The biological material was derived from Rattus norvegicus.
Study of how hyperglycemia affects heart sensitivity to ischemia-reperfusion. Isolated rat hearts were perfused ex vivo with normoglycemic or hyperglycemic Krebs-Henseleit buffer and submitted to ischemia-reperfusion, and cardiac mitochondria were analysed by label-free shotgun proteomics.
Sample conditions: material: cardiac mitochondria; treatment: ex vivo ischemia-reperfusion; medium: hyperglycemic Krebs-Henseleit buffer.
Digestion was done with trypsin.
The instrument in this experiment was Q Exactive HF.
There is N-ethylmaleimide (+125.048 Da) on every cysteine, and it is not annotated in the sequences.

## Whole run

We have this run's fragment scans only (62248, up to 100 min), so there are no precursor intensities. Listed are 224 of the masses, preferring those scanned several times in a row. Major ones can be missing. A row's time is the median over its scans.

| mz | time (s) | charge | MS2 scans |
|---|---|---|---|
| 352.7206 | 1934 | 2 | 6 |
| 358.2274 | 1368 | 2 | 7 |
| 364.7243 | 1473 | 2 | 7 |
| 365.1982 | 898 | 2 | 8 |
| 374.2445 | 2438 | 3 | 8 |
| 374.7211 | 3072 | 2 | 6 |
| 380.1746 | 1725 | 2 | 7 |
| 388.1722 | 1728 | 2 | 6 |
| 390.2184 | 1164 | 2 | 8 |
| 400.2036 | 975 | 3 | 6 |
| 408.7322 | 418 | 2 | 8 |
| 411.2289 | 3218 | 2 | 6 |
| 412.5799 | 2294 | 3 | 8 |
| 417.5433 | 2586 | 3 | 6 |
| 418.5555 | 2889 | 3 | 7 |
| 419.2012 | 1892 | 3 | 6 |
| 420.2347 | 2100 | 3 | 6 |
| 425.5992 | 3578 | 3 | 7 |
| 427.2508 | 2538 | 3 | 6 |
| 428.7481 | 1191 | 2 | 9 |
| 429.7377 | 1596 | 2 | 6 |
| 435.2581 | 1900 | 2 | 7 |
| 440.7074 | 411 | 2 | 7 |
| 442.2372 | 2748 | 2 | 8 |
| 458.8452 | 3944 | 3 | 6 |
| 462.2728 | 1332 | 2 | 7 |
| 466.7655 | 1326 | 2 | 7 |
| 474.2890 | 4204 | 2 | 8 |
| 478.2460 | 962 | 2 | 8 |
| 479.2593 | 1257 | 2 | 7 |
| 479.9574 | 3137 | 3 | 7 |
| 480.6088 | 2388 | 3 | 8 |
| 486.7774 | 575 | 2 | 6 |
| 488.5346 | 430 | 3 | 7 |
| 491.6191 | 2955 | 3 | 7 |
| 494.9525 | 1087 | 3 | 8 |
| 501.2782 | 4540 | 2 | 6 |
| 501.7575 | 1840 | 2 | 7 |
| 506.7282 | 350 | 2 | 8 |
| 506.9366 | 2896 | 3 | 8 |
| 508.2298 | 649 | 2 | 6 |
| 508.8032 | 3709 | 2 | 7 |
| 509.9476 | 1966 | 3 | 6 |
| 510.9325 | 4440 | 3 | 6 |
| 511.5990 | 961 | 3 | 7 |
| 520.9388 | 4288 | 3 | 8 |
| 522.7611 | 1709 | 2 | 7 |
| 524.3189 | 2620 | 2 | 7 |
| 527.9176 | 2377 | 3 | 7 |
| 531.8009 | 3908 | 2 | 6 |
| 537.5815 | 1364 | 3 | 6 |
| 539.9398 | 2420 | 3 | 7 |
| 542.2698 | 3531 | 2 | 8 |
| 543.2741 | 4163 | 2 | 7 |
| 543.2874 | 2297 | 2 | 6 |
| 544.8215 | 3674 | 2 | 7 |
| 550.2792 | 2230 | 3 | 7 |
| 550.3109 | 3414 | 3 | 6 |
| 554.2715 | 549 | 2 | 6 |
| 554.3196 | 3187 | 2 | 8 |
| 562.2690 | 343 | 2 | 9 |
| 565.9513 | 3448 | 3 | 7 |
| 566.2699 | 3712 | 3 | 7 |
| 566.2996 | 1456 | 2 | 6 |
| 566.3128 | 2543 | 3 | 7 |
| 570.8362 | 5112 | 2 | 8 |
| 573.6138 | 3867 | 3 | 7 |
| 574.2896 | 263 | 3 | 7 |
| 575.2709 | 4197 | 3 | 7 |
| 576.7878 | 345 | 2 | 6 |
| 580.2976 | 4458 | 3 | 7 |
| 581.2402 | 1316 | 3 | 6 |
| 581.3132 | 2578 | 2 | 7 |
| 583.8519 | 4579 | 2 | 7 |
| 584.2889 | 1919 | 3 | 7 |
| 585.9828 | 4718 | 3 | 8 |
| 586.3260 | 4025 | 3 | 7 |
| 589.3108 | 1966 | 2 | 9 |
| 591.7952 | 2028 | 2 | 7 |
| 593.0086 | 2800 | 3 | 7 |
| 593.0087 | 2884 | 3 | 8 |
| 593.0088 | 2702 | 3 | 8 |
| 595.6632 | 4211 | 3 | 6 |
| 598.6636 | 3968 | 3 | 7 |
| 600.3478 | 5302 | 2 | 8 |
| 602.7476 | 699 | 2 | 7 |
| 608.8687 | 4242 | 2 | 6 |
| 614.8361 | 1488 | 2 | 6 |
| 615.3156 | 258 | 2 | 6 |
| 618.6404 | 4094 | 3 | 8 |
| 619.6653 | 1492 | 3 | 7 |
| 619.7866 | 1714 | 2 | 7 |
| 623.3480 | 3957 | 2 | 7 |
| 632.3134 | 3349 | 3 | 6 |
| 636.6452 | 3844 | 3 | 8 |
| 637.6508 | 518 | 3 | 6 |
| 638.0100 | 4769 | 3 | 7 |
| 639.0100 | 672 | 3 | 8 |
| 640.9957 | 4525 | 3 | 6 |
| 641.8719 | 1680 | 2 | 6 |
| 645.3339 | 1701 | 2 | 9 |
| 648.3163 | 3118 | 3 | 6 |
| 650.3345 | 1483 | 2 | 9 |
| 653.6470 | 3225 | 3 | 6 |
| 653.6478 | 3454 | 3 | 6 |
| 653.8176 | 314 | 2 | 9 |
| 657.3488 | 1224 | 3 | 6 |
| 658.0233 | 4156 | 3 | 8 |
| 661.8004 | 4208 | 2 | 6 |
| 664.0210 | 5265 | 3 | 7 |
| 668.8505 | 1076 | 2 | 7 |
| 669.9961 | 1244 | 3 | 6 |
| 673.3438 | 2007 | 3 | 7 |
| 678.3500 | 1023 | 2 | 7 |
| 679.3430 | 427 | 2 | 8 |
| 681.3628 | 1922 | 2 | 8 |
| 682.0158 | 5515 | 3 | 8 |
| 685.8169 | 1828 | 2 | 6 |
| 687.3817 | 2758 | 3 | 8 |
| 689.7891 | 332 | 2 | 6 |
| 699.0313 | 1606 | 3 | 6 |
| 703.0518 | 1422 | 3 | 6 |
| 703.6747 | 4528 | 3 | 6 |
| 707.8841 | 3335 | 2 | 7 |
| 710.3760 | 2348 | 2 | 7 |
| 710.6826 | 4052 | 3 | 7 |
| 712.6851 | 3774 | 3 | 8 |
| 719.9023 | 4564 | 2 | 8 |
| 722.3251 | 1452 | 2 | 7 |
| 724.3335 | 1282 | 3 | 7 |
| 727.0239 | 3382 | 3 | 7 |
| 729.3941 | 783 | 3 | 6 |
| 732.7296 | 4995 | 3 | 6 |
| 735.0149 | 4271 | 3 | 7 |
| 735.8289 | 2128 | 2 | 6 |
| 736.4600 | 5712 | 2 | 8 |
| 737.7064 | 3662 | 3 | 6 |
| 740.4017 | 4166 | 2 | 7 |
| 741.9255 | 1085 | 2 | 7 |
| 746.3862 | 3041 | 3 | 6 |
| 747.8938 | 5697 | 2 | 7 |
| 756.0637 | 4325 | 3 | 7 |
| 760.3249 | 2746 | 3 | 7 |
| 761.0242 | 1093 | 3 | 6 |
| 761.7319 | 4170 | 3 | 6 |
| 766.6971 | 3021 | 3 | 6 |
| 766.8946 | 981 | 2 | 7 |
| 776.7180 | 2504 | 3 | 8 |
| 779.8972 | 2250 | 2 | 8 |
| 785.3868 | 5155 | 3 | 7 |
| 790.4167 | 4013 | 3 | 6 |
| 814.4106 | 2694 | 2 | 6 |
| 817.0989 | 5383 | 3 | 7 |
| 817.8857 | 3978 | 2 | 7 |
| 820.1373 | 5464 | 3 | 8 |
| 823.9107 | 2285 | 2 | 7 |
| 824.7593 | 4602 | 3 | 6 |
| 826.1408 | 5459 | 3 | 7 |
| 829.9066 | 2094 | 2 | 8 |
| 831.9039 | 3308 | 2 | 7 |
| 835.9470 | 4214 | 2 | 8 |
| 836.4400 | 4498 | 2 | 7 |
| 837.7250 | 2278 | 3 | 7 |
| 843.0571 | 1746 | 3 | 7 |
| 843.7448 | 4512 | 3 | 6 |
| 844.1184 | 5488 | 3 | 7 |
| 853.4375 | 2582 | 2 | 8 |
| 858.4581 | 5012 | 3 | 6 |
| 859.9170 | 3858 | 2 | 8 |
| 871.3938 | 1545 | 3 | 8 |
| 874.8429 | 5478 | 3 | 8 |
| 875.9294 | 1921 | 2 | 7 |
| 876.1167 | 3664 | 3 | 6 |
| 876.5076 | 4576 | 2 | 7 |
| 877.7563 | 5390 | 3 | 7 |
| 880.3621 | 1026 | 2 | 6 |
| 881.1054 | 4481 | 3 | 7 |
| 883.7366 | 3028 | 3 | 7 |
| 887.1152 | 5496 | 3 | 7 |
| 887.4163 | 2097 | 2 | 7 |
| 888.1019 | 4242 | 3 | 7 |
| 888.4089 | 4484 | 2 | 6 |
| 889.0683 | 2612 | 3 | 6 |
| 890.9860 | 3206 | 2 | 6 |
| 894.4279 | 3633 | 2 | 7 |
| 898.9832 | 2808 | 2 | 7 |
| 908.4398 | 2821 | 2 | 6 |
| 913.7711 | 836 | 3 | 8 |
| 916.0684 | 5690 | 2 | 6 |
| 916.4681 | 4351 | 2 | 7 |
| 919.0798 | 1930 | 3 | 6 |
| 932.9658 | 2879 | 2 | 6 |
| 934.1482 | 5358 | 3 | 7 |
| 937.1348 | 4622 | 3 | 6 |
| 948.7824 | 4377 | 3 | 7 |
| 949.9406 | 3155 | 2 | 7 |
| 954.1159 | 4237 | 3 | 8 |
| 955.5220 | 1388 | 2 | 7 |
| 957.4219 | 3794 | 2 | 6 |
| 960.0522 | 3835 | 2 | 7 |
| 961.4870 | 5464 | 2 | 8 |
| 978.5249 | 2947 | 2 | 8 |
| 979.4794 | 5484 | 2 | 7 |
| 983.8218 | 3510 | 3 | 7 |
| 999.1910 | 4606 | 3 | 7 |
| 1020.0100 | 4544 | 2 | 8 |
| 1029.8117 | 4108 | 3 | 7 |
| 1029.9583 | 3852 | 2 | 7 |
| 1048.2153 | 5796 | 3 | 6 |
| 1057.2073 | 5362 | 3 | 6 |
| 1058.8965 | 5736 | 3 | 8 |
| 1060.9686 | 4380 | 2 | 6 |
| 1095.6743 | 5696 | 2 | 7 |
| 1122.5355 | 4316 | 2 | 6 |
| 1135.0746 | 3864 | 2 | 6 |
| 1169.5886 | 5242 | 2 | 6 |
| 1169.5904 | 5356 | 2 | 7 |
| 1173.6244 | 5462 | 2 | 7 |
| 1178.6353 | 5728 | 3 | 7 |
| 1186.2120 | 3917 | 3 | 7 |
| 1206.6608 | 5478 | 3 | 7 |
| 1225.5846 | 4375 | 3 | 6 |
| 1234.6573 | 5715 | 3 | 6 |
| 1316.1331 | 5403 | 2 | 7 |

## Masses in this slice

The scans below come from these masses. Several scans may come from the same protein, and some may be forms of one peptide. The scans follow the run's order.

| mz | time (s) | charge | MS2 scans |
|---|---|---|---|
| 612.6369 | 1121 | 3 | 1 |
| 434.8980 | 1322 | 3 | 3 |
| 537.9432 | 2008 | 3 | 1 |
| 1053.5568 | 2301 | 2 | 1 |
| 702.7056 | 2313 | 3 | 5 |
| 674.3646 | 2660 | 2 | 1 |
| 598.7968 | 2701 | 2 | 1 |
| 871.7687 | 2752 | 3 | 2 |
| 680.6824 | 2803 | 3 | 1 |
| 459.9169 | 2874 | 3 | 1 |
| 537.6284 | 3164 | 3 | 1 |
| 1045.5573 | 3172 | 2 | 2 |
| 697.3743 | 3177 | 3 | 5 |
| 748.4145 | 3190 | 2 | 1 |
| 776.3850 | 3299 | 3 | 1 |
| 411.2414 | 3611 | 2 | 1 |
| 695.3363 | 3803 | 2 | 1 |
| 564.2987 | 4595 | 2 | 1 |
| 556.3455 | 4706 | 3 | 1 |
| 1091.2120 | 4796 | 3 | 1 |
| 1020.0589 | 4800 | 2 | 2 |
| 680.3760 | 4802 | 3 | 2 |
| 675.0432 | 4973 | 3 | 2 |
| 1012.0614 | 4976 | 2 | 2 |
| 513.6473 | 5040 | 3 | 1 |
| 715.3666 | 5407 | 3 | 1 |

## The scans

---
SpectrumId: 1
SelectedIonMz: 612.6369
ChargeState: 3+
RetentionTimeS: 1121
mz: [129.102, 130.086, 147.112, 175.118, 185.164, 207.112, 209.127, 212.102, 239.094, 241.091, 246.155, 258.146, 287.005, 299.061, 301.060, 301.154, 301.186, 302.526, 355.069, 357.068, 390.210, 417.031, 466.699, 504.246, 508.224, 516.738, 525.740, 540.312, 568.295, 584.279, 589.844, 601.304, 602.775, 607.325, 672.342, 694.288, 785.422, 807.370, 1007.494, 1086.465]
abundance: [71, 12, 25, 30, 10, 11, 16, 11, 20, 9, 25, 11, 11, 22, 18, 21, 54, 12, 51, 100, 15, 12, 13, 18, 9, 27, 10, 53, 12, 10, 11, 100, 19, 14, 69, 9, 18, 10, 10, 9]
Suggested sequence: KNNIHCNTIAPNAGSR at M+1 (high)
Annotation:
175.118: y1
390.210: y4
504.246: y5
601.304: y6
301.154: y6^2
672.342: y7
785.422: y8
607.325: b5
525.740: b8^2
584.279: y6-17
466.699: b7-17^2
516.738: b8-18^2

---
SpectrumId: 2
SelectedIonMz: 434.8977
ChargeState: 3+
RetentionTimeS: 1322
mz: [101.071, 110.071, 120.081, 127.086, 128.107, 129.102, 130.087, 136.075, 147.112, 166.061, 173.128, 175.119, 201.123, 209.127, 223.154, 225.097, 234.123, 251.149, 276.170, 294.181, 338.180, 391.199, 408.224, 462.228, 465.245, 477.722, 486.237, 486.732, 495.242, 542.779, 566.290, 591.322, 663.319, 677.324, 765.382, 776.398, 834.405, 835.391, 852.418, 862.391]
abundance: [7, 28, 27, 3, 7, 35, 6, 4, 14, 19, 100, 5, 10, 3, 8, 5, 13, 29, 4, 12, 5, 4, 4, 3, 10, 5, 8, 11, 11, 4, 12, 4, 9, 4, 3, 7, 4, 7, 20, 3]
Suggested sequence: SIIHSAQTGNFK (very high)
Annotation:
147.112: y1
294.181: y2
408.224: y3
465.245: y4
566.290: y5
765.382: y7
852.418: y8
495.242: y9^2
201.123: b2
129.102: y1-18
130.087: y1-17
276.170: y2-18
391.199: y3-17
677.324: y6-17
834.405: y8-18
835.391: y8-17
486.237: y9-18^2
486.732: y9-17^2
542.779: y10-18^2
591.322: b6-18
173.128: a2
223.154: internal-IH-28
225.097: internal-HS
251.149: internal-IH
338.180: internal-IHS
101.071: immonium Q
110.071: immonium H
120.081: immonium F

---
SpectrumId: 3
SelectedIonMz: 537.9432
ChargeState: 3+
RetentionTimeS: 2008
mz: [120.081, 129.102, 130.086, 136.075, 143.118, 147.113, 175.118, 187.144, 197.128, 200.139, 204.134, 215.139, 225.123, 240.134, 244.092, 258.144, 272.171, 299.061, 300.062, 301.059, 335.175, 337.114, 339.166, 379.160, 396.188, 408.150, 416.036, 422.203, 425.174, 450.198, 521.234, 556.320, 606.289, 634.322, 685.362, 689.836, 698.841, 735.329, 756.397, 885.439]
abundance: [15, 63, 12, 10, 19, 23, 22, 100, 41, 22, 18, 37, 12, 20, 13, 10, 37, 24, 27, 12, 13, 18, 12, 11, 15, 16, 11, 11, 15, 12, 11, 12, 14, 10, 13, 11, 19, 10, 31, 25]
Suggested sequence: TIEKFEKEAAEMGK at M+1 (high)
Annotation:
147.113: y1
204.134: y2
335.175: y3
606.289: y6
735.329: y7
634.322: y11^2
698.841: y12^2
215.139: b2
129.102: y1-18
130.086: y1-17
689.836: y12-18^2
197.128: b2-18
187.144: a2
120.081: immonium F

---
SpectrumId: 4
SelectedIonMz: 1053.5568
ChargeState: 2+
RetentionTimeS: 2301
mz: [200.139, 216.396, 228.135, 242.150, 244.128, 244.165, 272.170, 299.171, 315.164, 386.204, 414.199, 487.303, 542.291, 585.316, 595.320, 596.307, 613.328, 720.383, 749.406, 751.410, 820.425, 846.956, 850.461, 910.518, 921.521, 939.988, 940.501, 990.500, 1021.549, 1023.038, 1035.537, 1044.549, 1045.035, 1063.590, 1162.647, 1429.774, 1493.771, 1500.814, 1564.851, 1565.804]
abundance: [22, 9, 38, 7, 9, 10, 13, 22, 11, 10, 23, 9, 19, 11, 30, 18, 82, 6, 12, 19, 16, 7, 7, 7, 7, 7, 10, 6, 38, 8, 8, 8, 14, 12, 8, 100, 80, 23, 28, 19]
Suggested sequence: NLADKAPSM[Oxidation]VAAAVTYSKPR (very high)
Annotation:
272.170: y2
487.303: y4
751.410: y6
850.461: y7
921.521: y8
1063.590: y10
1162.647: y11
1493.771: y14
846.956: y16^2
939.988: y18^2
228.135: b2
299.171: b3
414.199: b4
542.291: b5
613.328: b6
1429.774: y14-64
1500.814: y15-64
595.320: b6-18
596.307: b6-17
200.139: a2
386.204: a4
1021.549: precursor-64^2
1044.549: precursor-18^2
1045.035: precursor-17^2
242.150: internal-VAA
244.128: internal-DK
315.164: internal-ADK

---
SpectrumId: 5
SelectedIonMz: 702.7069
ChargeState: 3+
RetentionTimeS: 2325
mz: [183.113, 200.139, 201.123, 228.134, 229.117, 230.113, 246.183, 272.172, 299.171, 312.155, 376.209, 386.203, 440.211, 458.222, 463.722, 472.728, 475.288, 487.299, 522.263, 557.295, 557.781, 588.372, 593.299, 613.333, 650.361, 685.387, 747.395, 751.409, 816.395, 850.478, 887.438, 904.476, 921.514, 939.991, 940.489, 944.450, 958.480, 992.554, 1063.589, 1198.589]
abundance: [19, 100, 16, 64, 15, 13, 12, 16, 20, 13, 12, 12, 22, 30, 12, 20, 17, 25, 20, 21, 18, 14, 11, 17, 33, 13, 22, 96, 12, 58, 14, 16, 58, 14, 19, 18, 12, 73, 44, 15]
The same neutral mass as scan 4, in a different charge state and at about the same time. Shared peaks include scan 4's b6, y2, y4, y6, y7, y8, y10 and y18^2.
Suggested sequence: NLADKAPSM[Oxidation]VAAAVTYSKPR (very high)
Annotation:
272.172: y2
487.299: y4
650.361: y5
751.409: y6
376.209: y6^2
850.478: y7
921.514: y8
992.554: y9
1063.589: y10
747.395: y14^2
904.476: y17^2
939.991: y18^2
228.134: b2
299.171: b3
613.333: b6
944.450: b9
472.728: b9^2
522.263: b10^2
557.781: b11^2
593.299: b12^2
463.722: b9-18^2
200.139: a2
183.113: internal-VT-18
201.123: internal-VT
386.203: internal-ADKA
940.489: y18^2 isotope

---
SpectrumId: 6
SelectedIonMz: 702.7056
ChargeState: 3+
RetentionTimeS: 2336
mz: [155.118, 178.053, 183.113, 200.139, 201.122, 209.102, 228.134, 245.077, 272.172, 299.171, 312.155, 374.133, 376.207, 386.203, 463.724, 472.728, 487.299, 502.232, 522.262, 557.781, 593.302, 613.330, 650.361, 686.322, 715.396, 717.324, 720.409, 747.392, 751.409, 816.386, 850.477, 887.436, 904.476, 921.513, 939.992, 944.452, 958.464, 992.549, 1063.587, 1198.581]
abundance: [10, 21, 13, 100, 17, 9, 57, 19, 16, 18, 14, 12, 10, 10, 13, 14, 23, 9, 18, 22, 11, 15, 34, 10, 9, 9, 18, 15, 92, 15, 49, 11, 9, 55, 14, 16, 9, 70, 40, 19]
The same precursor as scan 5 and at about the same time. The peaks in common include that scan's y6^2, y7, y8, y9, y10, y14^2, y17^2 and y18^2.
Suggested sequence: NLADKAPSM[Oxidation]VAAAVTYSKPR (very high)
Annotation:
272.172: y2
487.299: y4
650.361: y5
751.409: y6
376.207: y6^2
850.477: y7
921.513: y8
992.549: y9
1063.587: y10
747.392: y14^2
904.476: y17^2
939.992: y18^2
228.134: b2
299.171: b3
613.330: b6
944.452: b9
472.728: b9^2
522.262: b10^2
557.781: b11^2
593.302: b12^2
715.396: y14-64^2
463.724: b9-18^2
200.139: a2
183.113: internal-VT-18
201.122: internal-VT
386.203: internal-ADKA
502.232: internal-PSM[Oxidation]VA

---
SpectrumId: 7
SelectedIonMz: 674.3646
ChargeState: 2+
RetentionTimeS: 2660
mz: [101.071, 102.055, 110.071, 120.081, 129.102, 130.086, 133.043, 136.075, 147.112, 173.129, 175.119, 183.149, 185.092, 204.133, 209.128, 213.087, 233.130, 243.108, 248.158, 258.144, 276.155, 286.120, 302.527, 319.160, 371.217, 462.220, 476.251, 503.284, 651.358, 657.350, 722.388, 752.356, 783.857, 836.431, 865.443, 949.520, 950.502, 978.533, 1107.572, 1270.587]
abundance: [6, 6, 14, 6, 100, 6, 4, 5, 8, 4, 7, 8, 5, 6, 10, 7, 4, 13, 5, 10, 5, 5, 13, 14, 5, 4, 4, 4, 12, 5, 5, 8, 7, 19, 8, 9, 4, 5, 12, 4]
Suggested sequence: MGPLINAPHLER (high)
Annotation:
175.119: y1
651.358: y5
722.388: y6
836.431: y7
949.520: y8
286.120: b3
102.055: immonium E
110.071: immonium H

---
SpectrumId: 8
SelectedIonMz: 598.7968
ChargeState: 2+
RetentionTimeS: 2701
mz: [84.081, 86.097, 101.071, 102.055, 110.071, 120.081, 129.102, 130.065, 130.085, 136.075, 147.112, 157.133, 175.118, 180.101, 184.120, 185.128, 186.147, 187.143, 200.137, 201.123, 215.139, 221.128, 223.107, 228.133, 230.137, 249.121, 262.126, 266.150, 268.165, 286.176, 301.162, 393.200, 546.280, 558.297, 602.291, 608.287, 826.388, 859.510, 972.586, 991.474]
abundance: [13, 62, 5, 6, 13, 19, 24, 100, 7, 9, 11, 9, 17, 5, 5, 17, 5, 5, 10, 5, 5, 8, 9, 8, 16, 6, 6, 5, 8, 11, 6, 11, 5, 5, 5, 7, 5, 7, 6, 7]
Suggested sequence: LATFW[Dioxidation]HYAR (low)
Annotation:
175.118: y1
546.280: y4
185.128: b2
286.176: b3
268.165: b3-18
157.133: a2
86.097: immonium L/I
110.071: immonium H
120.081: immonium F
136.075: immonium Y

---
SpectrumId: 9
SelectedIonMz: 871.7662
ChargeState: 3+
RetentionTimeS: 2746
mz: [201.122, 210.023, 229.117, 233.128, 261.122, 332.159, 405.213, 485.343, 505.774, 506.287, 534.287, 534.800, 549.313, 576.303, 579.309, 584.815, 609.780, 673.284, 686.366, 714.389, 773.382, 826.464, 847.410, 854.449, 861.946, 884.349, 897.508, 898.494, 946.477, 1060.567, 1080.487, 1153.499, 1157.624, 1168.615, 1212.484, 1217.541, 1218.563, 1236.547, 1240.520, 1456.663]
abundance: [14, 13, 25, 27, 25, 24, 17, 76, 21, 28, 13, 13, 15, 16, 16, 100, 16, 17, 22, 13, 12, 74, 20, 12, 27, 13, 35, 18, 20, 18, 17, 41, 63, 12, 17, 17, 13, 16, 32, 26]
Suggested sequence: SAKEQGATVLCGGEPYAPEDPKLK (high)
Annotation:
485.343: y4
826.464: y7
897.508: y8
1060.567: y9
1157.624: y10
579.309: y10^2
773.382: b8
1456.663: b14
854.449: b9-18
332.159: internal-PYA
673.284: internal-PYAPED

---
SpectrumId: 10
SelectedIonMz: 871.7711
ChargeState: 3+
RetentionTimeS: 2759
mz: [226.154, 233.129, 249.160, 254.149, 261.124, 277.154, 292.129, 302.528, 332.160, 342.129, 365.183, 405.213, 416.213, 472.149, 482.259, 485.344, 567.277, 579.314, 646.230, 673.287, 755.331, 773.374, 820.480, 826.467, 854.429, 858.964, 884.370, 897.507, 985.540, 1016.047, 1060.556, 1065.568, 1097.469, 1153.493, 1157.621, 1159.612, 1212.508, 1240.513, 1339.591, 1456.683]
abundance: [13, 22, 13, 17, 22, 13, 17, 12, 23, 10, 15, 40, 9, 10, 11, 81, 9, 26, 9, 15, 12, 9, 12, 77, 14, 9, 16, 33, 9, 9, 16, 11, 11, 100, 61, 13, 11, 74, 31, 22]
The same precursor as scan 9 and at about the same time. The peaks in common include scan 9's b8, b14, y4, y7, y8, y9, y10 and y10^2.
Suggested sequence: SAKEQGATVLCGGEPYAPEDPKLK (high)
Annotation:
485.344: y4
826.467: y7
897.507: y8
1060.556: y9
1157.621: y10
579.314: y10^2
416.213: b4
773.374: b8
985.540: b10
1456.683: b14
854.429: b9-18
332.160: internal-PYA
342.129: internal-PED
472.149: internal-CGGE
567.277: internal-PEDPK
673.287: internal-PYAPED

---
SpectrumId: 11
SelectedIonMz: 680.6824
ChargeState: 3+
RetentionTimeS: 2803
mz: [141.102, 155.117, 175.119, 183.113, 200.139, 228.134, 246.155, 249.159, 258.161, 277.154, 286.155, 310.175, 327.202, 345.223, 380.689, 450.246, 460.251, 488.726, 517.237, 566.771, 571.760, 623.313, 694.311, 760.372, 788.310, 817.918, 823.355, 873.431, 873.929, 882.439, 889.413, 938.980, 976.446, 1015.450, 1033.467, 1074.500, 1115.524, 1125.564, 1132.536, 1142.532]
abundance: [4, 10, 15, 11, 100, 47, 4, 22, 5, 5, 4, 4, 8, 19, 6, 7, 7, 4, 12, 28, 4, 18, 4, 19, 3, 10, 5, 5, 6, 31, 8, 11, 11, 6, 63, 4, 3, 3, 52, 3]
Suggested sequence: YLESVRPLMKEEDFQR (high)
Annotation:
175.119: y1
450.246: y3
694.311: y5
823.355: y6
817.918: y13^2
882.439: y14^2
938.980: y15^2
277.154: b2
873.431: y14-18^2
873.929: y14-17^2
249.159: a2

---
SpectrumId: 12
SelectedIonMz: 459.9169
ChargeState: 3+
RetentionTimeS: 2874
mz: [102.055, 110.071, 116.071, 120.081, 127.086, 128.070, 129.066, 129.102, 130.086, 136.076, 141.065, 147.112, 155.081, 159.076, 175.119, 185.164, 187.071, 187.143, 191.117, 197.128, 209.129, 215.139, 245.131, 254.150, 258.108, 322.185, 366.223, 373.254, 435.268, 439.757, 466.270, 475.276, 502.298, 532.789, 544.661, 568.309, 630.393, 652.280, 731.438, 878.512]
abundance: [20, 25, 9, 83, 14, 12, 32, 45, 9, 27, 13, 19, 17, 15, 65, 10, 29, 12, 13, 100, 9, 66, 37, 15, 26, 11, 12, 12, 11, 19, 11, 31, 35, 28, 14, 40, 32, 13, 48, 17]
Suggested sequence: EIADAFTKEVVR (very high)
Annotation:
175.119: y1
373.254: y3
502.298: y4
630.393: y5
731.438: y6
366.223: y6^2
878.512: y7
439.757: y7^2
475.276: y8^2
532.789: y9^2
568.309: y10^2
466.270: y8-18^2
102.055: a1
215.139: a2
159.076: internal-AD-28
187.071: internal-AD
258.108: internal-ADA
120.081: immonium F

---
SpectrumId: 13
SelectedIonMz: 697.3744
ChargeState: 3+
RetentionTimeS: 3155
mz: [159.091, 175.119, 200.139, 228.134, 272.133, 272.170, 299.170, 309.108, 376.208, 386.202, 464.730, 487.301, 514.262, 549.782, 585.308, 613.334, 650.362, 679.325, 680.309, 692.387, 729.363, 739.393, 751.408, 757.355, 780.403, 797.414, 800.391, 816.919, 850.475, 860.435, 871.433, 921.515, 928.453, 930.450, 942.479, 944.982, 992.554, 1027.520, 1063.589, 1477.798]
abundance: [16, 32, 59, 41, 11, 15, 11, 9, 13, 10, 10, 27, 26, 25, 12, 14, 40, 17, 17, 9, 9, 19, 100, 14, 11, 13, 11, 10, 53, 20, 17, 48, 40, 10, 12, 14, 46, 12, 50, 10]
Against scan 6, the neutral mass is about 15.99 Da lighter. The peaks in common include scan 6's y4, y5, y6, y6^2, y7, y8, y9 and y10. Shifted by that mass, divided by the ion's charge: that scan's b9 to 928.453, b9^2 to 464.730, b10^2 to 514.262, b11^2 to 549.782, b12^2 to 585.308.
Suggested sequence: NLADKAPSMVAAAVTYSKPR (very high)
Annotation:
175.119: y1
272.170: y2
487.301: y4
650.362: y5
751.408: y6
376.208: y6^2
850.475: y7
921.515: y8
992.554: y9
1063.589: y10
739.393: y14^2
228.134: b2
299.170: b3
613.334: b6
797.414: b8
928.453: b9
464.730: b9^2
1027.520: b10
514.262: b10^2
549.782: b11^2
585.308: b12^2
200.139: a2
386.202: internal-ADKA

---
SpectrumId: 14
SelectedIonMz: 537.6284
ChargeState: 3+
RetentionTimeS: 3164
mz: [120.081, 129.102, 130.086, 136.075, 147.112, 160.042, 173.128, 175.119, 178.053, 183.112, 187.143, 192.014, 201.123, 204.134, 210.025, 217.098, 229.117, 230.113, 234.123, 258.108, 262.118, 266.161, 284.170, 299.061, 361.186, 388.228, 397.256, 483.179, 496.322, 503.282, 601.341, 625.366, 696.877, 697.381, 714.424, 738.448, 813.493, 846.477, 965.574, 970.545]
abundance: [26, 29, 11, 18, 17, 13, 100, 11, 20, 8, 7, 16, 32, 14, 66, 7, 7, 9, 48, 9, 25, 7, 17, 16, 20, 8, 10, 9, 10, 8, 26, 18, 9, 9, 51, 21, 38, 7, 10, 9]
Suggested sequence: SIQESTGGIIEVLHK (very high)
Annotation:
147.112: y1
284.170: y2
397.256: y3
496.322: y4
625.366: y5
738.448: y6
965.574: y9
201.123: b2
129.102: y1-18
130.086: y1-17
266.161: y2-18
696.877: y13-18^2
183.112: b2-18
173.128: a2
697.381: y13-18^2 isotope

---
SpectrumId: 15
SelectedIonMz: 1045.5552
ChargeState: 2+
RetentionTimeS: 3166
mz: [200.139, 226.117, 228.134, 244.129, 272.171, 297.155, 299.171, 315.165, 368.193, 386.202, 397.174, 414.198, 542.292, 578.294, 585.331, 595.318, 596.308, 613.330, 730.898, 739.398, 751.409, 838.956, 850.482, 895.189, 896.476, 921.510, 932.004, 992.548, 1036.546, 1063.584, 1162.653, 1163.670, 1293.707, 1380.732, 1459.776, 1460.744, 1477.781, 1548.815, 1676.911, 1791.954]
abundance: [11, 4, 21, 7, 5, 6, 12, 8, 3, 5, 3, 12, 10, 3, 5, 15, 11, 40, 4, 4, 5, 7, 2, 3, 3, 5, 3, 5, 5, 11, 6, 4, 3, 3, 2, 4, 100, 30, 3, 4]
Same neutral mass as scan 13, in a different charge state and at about the same time. Shared peaks include scan 13's b6, y2, y6, y7, y8, y9, y10 and y14^2.
Suggested sequence: NLADKAPSMVAAAVTYSKPR (very high)
Annotation:
272.171: y2
751.409: y6
850.482: y7
921.510: y8
992.548: y9
1063.584: y10
1162.653: y11
1293.707: y12
1380.732: y13
1477.781: y14
739.398: y14^2
1548.815: y15
1676.911: y16
838.956: y16^2
1791.954: y17
896.476: y17^2
932.004: y18^2
228.134: b2
299.171: b3
414.198: b4
542.292: b5
613.330: b6
1459.776: y14-18
1460.744: y14-17
397.174: b4-17
595.318: b6-18
596.308: b6-17
200.139: a2
386.202: a4
585.331: a6
1036.546: precursor-18^2
244.129: internal-DK
315.165: internal-ADK

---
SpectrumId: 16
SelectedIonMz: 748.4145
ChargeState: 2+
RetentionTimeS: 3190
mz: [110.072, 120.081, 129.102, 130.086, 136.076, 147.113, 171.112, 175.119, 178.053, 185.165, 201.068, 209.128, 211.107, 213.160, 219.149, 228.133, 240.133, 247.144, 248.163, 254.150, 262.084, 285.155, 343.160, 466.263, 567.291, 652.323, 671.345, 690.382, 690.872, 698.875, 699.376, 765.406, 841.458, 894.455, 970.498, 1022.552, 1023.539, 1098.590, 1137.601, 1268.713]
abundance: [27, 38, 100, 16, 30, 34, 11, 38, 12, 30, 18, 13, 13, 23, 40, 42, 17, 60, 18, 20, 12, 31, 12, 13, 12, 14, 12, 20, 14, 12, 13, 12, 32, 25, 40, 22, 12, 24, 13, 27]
Suggested sequence: VFVQKEIADAFTK (very high)
Annotation:
147.113: y1
248.163: y2
466.263: y4
652.323: y6
765.406: y7
894.455: y8
1022.552: y9
698.875: y12^2
247.144: b2
129.102: y1-18
130.086: y1-17
567.291: y10-17^2
219.149: a2
120.081: immonium F
699.376: y12^2 isotope

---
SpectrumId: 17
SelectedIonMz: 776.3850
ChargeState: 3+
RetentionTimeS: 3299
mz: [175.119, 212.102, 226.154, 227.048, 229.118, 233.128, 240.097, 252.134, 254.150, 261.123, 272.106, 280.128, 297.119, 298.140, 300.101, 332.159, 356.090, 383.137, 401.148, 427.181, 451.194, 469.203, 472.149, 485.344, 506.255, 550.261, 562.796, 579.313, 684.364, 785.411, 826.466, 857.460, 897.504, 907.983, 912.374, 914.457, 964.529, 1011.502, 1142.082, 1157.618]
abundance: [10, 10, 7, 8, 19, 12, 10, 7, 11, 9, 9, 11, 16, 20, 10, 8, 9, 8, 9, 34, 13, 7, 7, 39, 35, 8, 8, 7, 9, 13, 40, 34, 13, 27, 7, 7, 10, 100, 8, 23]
Relative to scan 9, the neutral mass is about 286.14 Da lighter. The peaks in common include scan 9's y4, y7, y8, y10 and y10^2.
Suggested sequence: EQGATVLCGGEPYAPEDPKLK (low)
Annotation:
485.344: y4
826.466: y7
897.504: y8
1157.618: y10
579.313: y10^2
240.097: b2-18
297.119: b3-18
469.203: b5-18
280.128: internal-APE-18
298.140: internal-APE
332.159: internal-PYA
472.149: internal-CGGE

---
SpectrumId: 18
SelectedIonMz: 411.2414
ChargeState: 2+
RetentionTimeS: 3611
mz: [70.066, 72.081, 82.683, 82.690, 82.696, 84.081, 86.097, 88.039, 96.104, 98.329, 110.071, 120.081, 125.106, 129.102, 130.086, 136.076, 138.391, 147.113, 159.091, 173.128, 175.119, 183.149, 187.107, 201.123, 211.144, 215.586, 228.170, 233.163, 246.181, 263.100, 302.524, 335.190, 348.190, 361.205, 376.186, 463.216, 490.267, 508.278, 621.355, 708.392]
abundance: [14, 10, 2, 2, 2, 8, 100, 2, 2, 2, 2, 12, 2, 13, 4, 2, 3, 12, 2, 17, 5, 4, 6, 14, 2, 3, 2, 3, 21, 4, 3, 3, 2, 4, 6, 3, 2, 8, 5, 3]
Suggested sequence: LSIFDVK (very high)
Annotation:
147.113: y1
246.181: y2
361.205: y3
508.278: y4
621.355: y5
708.392: y6
201.123: b2
129.102: y1-18
130.086: y1-17
228.170: y2-18
490.267: y4-18
173.128: a2
263.100: internal-FD
348.190: internal-SIF
376.186: internal-IFD
463.216: internal-SIFD
72.081: immonium V
84.081: immonium K-17
86.097: immonium L/I
88.039: immonium D
120.081: immonium F

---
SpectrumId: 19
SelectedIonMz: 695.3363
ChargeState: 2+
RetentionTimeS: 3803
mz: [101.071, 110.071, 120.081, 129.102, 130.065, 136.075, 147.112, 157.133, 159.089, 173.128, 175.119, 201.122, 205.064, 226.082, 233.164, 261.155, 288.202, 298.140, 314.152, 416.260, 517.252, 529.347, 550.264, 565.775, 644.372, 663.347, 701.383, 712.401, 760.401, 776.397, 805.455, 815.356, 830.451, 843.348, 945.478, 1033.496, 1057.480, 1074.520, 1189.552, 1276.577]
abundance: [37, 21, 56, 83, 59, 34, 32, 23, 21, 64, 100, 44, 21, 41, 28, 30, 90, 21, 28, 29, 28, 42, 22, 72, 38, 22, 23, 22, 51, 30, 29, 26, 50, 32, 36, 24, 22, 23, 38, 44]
Suggested sequence: ISDEDWDIIQR (very high)
Annotation:
175.119: y1
416.260: y3
529.347: y4
644.372: y5
830.451: y6
945.478: y7
1074.520: y8
1189.552: y9
1276.577: y10
201.122: b2
298.140: b3-18
173.128: a2
101.071: immonium Q
159.089: immonium W

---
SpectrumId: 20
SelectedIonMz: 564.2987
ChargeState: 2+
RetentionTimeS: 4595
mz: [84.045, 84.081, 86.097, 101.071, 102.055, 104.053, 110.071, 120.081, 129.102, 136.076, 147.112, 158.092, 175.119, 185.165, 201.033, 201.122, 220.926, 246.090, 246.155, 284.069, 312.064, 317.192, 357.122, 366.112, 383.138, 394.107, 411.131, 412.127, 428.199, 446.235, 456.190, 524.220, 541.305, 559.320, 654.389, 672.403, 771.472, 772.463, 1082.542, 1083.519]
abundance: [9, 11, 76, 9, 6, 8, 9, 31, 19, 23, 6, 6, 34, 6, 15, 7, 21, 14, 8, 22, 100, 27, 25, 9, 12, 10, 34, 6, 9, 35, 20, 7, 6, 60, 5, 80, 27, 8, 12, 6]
Suggested sequence: CQVLLEAAR (very high)
Annotation:
175.119: y1
246.155: y2
317.192: y3
446.235: y4
559.320: y5
672.403: y6
771.472: y7
357.122: b2
456.190: b3
158.092: y1-17
541.305: y5-18
654.389: y6-18
428.199: a3
84.045: immonium E-18
86.097: immonium L/I
101.071: immonium Q
102.055: immonium E

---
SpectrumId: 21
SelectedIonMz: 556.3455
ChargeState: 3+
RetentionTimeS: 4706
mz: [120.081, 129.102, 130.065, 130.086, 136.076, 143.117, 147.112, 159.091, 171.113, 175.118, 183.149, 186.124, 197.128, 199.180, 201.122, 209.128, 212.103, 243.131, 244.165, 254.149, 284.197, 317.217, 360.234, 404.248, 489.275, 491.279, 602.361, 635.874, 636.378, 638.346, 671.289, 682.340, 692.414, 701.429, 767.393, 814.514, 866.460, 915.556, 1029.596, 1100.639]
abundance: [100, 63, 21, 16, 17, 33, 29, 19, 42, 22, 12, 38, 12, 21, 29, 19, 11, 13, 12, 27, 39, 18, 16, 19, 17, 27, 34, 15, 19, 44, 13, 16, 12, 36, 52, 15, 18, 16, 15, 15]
Suggested sequence: LGLLGLANTLVIEGRK (very high)
Annotation:
147.112: y1
360.234: y3
489.275: y4
602.361: y5
701.429: y6
814.514: y7
915.556: y8
1029.596: y9
1100.639: y10
635.874: y12^2
692.414: y13^2
171.113: b2
284.197: b3
129.102: y1-18
130.086: y1-17
143.117: a2
636.378: y12^2 isotope

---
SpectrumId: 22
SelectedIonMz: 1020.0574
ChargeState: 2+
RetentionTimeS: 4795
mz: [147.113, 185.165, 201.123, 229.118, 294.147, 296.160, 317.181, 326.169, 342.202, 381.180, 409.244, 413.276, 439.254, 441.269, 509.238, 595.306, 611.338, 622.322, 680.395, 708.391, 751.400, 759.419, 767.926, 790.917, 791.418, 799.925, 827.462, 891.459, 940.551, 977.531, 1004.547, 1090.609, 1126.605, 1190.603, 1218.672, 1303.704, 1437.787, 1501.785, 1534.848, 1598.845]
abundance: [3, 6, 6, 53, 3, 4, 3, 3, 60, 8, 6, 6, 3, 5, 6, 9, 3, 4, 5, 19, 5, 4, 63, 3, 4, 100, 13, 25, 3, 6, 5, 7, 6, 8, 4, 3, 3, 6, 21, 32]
Suggested sequence: VELVPPTLGEIPTAIQSM[Oxidation]K (very high)
Annotation:
147.113: y1
294.147: y2
381.180: y3
509.238: y4
622.322: y5
891.459: y8
1004.547: y9
1190.603: y11
1501.785: y14
751.400: y14^2
1598.845: y15
799.925: y15^2
229.118: b2
342.202: b3
441.269: b4
317.181: y3-64
827.462: y8-64
940.551: y9-64
1126.605: y11-64
1437.787: y14-64
1534.848: y15-64
767.926: y15-64^2
790.917: y15-18^2
791.418: y15-17^2
201.123: a2
413.276: a4
296.160: internal-PPT
409.244: internal-PPTL
439.254: internal-ELVP
595.306: internal-PPTLGE
611.338: internal-PTLGEI

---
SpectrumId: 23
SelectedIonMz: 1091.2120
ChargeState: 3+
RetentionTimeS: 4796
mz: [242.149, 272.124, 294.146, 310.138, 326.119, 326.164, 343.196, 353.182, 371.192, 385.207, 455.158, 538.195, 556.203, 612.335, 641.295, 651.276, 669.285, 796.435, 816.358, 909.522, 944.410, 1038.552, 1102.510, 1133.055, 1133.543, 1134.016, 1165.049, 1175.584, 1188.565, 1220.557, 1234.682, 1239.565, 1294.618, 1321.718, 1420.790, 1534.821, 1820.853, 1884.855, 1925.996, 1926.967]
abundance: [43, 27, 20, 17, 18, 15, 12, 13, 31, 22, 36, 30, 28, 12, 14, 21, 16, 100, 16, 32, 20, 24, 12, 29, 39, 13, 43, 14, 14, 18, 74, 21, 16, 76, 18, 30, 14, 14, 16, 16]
Suggested sequence: VAAELQAGTCYINNYNVSPVELPFGGYKK at M+1 (high)
Annotation:
796.435: y7
909.522: y8
1038.552: y9
1234.682: y11
1321.718: y12
1420.790: y13
1534.821: y14
1925.996: y17
1294.618: y22^2
242.149: b3
371.192: b4
612.335: b6
353.182: b4-18
343.196: a4
272.124: internal-AAE
385.207: internal-AAEL

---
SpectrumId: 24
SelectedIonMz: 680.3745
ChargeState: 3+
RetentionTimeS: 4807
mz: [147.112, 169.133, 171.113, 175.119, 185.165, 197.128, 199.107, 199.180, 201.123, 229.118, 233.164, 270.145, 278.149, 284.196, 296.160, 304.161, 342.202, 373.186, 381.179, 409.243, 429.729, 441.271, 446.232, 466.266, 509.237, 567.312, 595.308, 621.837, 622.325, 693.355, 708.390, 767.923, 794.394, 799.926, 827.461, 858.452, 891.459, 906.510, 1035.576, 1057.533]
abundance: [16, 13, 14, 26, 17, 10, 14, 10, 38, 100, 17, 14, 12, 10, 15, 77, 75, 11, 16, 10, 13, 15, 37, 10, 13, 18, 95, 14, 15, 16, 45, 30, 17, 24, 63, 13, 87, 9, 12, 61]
The same neutral mass as scan 22, in a different charge state and at about the same time. Recurring here: that scan's b3, b4, y1, y3, y4, y5, y8 and y15^2.
Suggested sequence: VELVPPTLGEIPTAIQSM[Oxidation]K (very high)
Annotation:
147.112: y1
381.179: y3
509.237: y4
622.325: y5
693.355: y6
891.459: y8
446.232: y8^2
799.926: y15^2
229.118: b2
342.202: b3
441.271: b4
1035.576: b10
827.461: y8-64
767.923: y15-64^2
201.123: a2
169.133: internal-VP-28
171.113: internal-LG
197.128: internal-VP
199.107: internal-PT
270.145: internal-PTA
278.149: internal-PPT-18
296.160: internal-PPT
409.243: internal-PPTL
466.266: internal-PPTLG
595.308: internal-PPTLGE

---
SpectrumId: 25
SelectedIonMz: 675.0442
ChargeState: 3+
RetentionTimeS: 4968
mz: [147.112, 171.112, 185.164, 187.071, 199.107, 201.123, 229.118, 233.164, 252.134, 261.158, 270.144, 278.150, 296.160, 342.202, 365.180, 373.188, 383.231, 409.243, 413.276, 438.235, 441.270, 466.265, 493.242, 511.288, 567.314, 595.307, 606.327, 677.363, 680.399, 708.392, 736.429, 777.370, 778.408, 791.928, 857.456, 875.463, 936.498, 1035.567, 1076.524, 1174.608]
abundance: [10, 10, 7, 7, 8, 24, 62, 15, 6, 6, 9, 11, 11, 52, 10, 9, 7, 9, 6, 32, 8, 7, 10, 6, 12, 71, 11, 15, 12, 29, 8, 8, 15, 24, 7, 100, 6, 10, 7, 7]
Relative to scan 22, the neutral mass is about 15.99 Da lighter. Shared peaks include that scan's b2, b3, b4 and y1. Moved by the same mass: that scan's y2 to 278.150, y4 to 493.242, y5 to 606.327, y8 to 875.463, y11 to 1174.608.
Suggested sequence: VELVPPTLGEIPTAIQSMK (very high)
Annotation:
147.112: y1
278.150: y2
493.242: y4
606.327: y5
677.363: y6
778.408: y7
875.463: y8
438.235: y8^2
1174.608: y11
791.928: y15^2
229.118: b2
342.202: b3
441.270: b4
736.429: b7
1035.567: b10
857.456: y8-18
201.123: a2
413.276: a4
171.112: internal-LG
187.071: internal-GE
199.107: internal-PT
252.134: internal-PTA-18
270.144: internal-PTA
296.160: internal-PPT
409.243: internal-PPTL
466.265: internal-PPTLG
511.288: internal-PTAIQ
595.307: internal-PPTLGE

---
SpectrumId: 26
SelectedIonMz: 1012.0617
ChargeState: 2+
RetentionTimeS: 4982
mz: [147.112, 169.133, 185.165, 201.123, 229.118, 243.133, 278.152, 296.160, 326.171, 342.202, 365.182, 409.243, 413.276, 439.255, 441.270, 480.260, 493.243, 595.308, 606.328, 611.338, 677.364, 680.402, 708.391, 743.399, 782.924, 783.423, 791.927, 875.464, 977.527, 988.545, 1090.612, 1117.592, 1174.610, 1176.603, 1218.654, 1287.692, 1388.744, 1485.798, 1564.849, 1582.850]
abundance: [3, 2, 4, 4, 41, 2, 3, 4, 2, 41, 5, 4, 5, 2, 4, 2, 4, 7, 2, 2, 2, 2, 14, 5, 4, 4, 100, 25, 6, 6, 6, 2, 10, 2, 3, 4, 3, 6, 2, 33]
The same neutral mass as scan 25, at another charge and at about the same time. The peaks in common include that scan's y1, y2, y4, y5, y6, y8, y11 and y15^2.
Suggested sequence: VELVPPTLGEIPTAIQSMK (very high)
Annotation:
147.112: y1
278.152: y2
365.182: y3
493.243: y4
606.328: y5
677.364: y6
875.464: y8
988.545: y9
1117.592: y10
1174.610: y11
1287.692: y12
1388.744: y13
1485.798: y14
743.399: y14^2
1582.850: y15
791.927: y15^2
229.118: b2
342.202: b3
441.270: b4
1564.849: y15-18
782.924: y15-18^2
201.123: a2
413.276: a4
243.133: internal-EL
296.160: internal-PPT
409.243: internal-PPTL
439.255: internal-ELVP
595.308: internal-PPTLGE
611.338: internal-PTLGEI
783.423: y15-18^2 isotope

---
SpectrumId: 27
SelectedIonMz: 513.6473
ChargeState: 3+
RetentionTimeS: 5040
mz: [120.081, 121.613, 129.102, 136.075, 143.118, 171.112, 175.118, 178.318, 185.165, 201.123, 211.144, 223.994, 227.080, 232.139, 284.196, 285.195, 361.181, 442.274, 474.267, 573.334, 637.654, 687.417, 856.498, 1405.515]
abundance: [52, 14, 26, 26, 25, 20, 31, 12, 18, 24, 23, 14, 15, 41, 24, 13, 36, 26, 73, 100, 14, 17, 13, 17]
Compared with scan 21, the neutral mass is about 128.09 Da lighter. Recurring here: that scan's b2 and b3. Moved by the same mass: that scan's y3 to 232.139 (y2 here), y4 to 361.181 (y3 here), y5 to 474.267 (y4 here), y6 to 573.334 (y5 here).
Suggested sequence: LGLLGLANTLVIEGR (very high)
Annotation:
175.118: y1
232.139: y2
361.181: y3
474.267: y4
573.334: y5
171.112: b2
284.196: b3
143.118: a2

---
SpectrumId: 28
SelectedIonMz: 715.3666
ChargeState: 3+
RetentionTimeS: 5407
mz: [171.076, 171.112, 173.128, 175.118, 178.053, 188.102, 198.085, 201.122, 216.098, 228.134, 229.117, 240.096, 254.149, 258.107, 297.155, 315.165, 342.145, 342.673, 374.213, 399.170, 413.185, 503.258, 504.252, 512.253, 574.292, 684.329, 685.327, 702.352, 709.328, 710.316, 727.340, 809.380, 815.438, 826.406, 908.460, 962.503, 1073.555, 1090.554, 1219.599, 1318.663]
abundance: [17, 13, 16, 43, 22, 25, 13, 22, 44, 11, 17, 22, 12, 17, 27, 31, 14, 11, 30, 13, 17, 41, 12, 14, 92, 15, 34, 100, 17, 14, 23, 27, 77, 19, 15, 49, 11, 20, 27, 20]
Suggested sequence: NTVLCAVVEQFLQAEQAR (very high)
Annotation:
175.118: y1
374.213: y3
503.258: y4
574.292: y5
702.352: y6
815.438: y7
962.503: y8
1090.554: y9
1219.599: y10
1318.663: y11
216.098: b2
315.165: b3
727.340: b6
826.406: b7
685.327: y6-17
342.673: y6-18^2
198.085: b2-18
297.155: b3-18
709.328: b6-18
710.316: b6-17
809.380: b7-17
908.460: b8-17
188.102: a2
171.112: internal-AV
173.128: internal-TV-28
201.122: internal-TV
229.117: internal-VE
240.096: internal-EQ-18
258.107: internal-EQ
342.145: internal-LC
399.170: internal-CAV
413.185: internal-LCA
512.253: internal-VLCA

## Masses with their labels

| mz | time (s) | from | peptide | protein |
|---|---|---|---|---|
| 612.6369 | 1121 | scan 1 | KNNIHCNTIAPNAGSR at M+1 | Hsd17b4 |
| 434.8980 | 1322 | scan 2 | SIIHSAQTGNFK | Atp5mg |
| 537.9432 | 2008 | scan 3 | TIEKFEKEAAEMGK at M+1 | Eef1a2 (or a close relative) |
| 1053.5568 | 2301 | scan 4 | NLADKAPSM[Oxidation]VAAAVTYSKPR | Atp5mg |
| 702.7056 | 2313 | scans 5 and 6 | NLADKAPSM[Oxidation]VAAAVTYSKPR | Atp5mg |
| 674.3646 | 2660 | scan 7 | MGPLINAPHLER | Aldh9a1 |
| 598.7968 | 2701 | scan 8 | LATFW[Dioxidation]HYAR (only a guess) | Atp5mg, if the peptide is right |
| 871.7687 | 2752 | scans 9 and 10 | SAKEQGATVLCGGEPYAPEDPKLK | Aldh9a1 |
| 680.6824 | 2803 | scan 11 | YLESVRPLMKEEDFQR | Cpt1a |
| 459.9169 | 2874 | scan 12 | EIADAFTKEVVR | Aldh9a1 |
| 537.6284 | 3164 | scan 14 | SIQESTGGIIEVLHK | Hsd17b4 |
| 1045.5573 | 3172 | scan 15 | NLADKAPSMVAAAVTYSKPR | Atp5mg |
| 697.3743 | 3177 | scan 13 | NLADKAPSMVAAAVTYSKPR | Atp5mg |
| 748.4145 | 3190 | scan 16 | VFVQKEIADAFTK | Aldh9a1 |
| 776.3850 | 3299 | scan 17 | EQGATVLCGGEPYAPEDPKLK (uncertain) | Aldh9a1, if the peptide is right |
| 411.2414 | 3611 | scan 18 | LSIFDVK | Mrps31 |
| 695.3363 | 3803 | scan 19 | ISDEDWDIIQR | Hsd17b4 |
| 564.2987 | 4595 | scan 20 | CQVLLEAAR | Aldh9a1 |
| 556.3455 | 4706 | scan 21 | LGLLGLANTLVIEGRK | Hsd17b4 |
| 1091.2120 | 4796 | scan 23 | VAAELQAGTCYINNYNVSPVELPFGGYKK at M+1 | Aldh9a1 |
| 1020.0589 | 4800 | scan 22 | VELVPPTLGEIPTAIQSM[Oxidation]K | Atp5mg |
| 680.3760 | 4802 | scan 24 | VELVPPTLGEIPTAIQSM[Oxidation]K | Atp5mg |
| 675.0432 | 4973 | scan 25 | VELVPPTLGEIPTAIQSMK | Atp5mg |
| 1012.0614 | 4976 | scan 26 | VELVPPTLGEIPTAIQSMK | Atp5mg |
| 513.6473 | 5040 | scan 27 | LGLLGLANTLVIEGR | Hsd17b4 |
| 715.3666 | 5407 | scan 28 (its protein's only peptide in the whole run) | NTVLCAVVEQFLQAEQAR | Trim25 (rests on one peptide) |

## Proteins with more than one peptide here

- Scans 1, 14, 19, 21 and 27: 5 peptides of Peroxisomal multifunctional enzyme type 2 (Hsd17b4, P97852). These scans cover residues 111-121, 169-199 and 287-301 of its 735 residues.
- Scans 2, 4, 5, 6, 13, 15, 22, 24, 25 and 26: 3 peptides of ATP synthase F(0) complex subunit g, mitochondrial (Atp5mg, Q6PDU7). These scans cover residues 7-26 and 36-66 of its 103 residues. Scan 8 may belong here too.
- Scans 7, 9, 10, 12, 16, 20 and 23: 6 peptides of 4-trimethylaminobutyraldehyde dehydrogenase (Aldh9a1, Q9JLJ3). These scans cover residues 74-82, 294-310, 327-338, 345-368 and 434-462 of its 494 residues. Scan 17 may belong here too.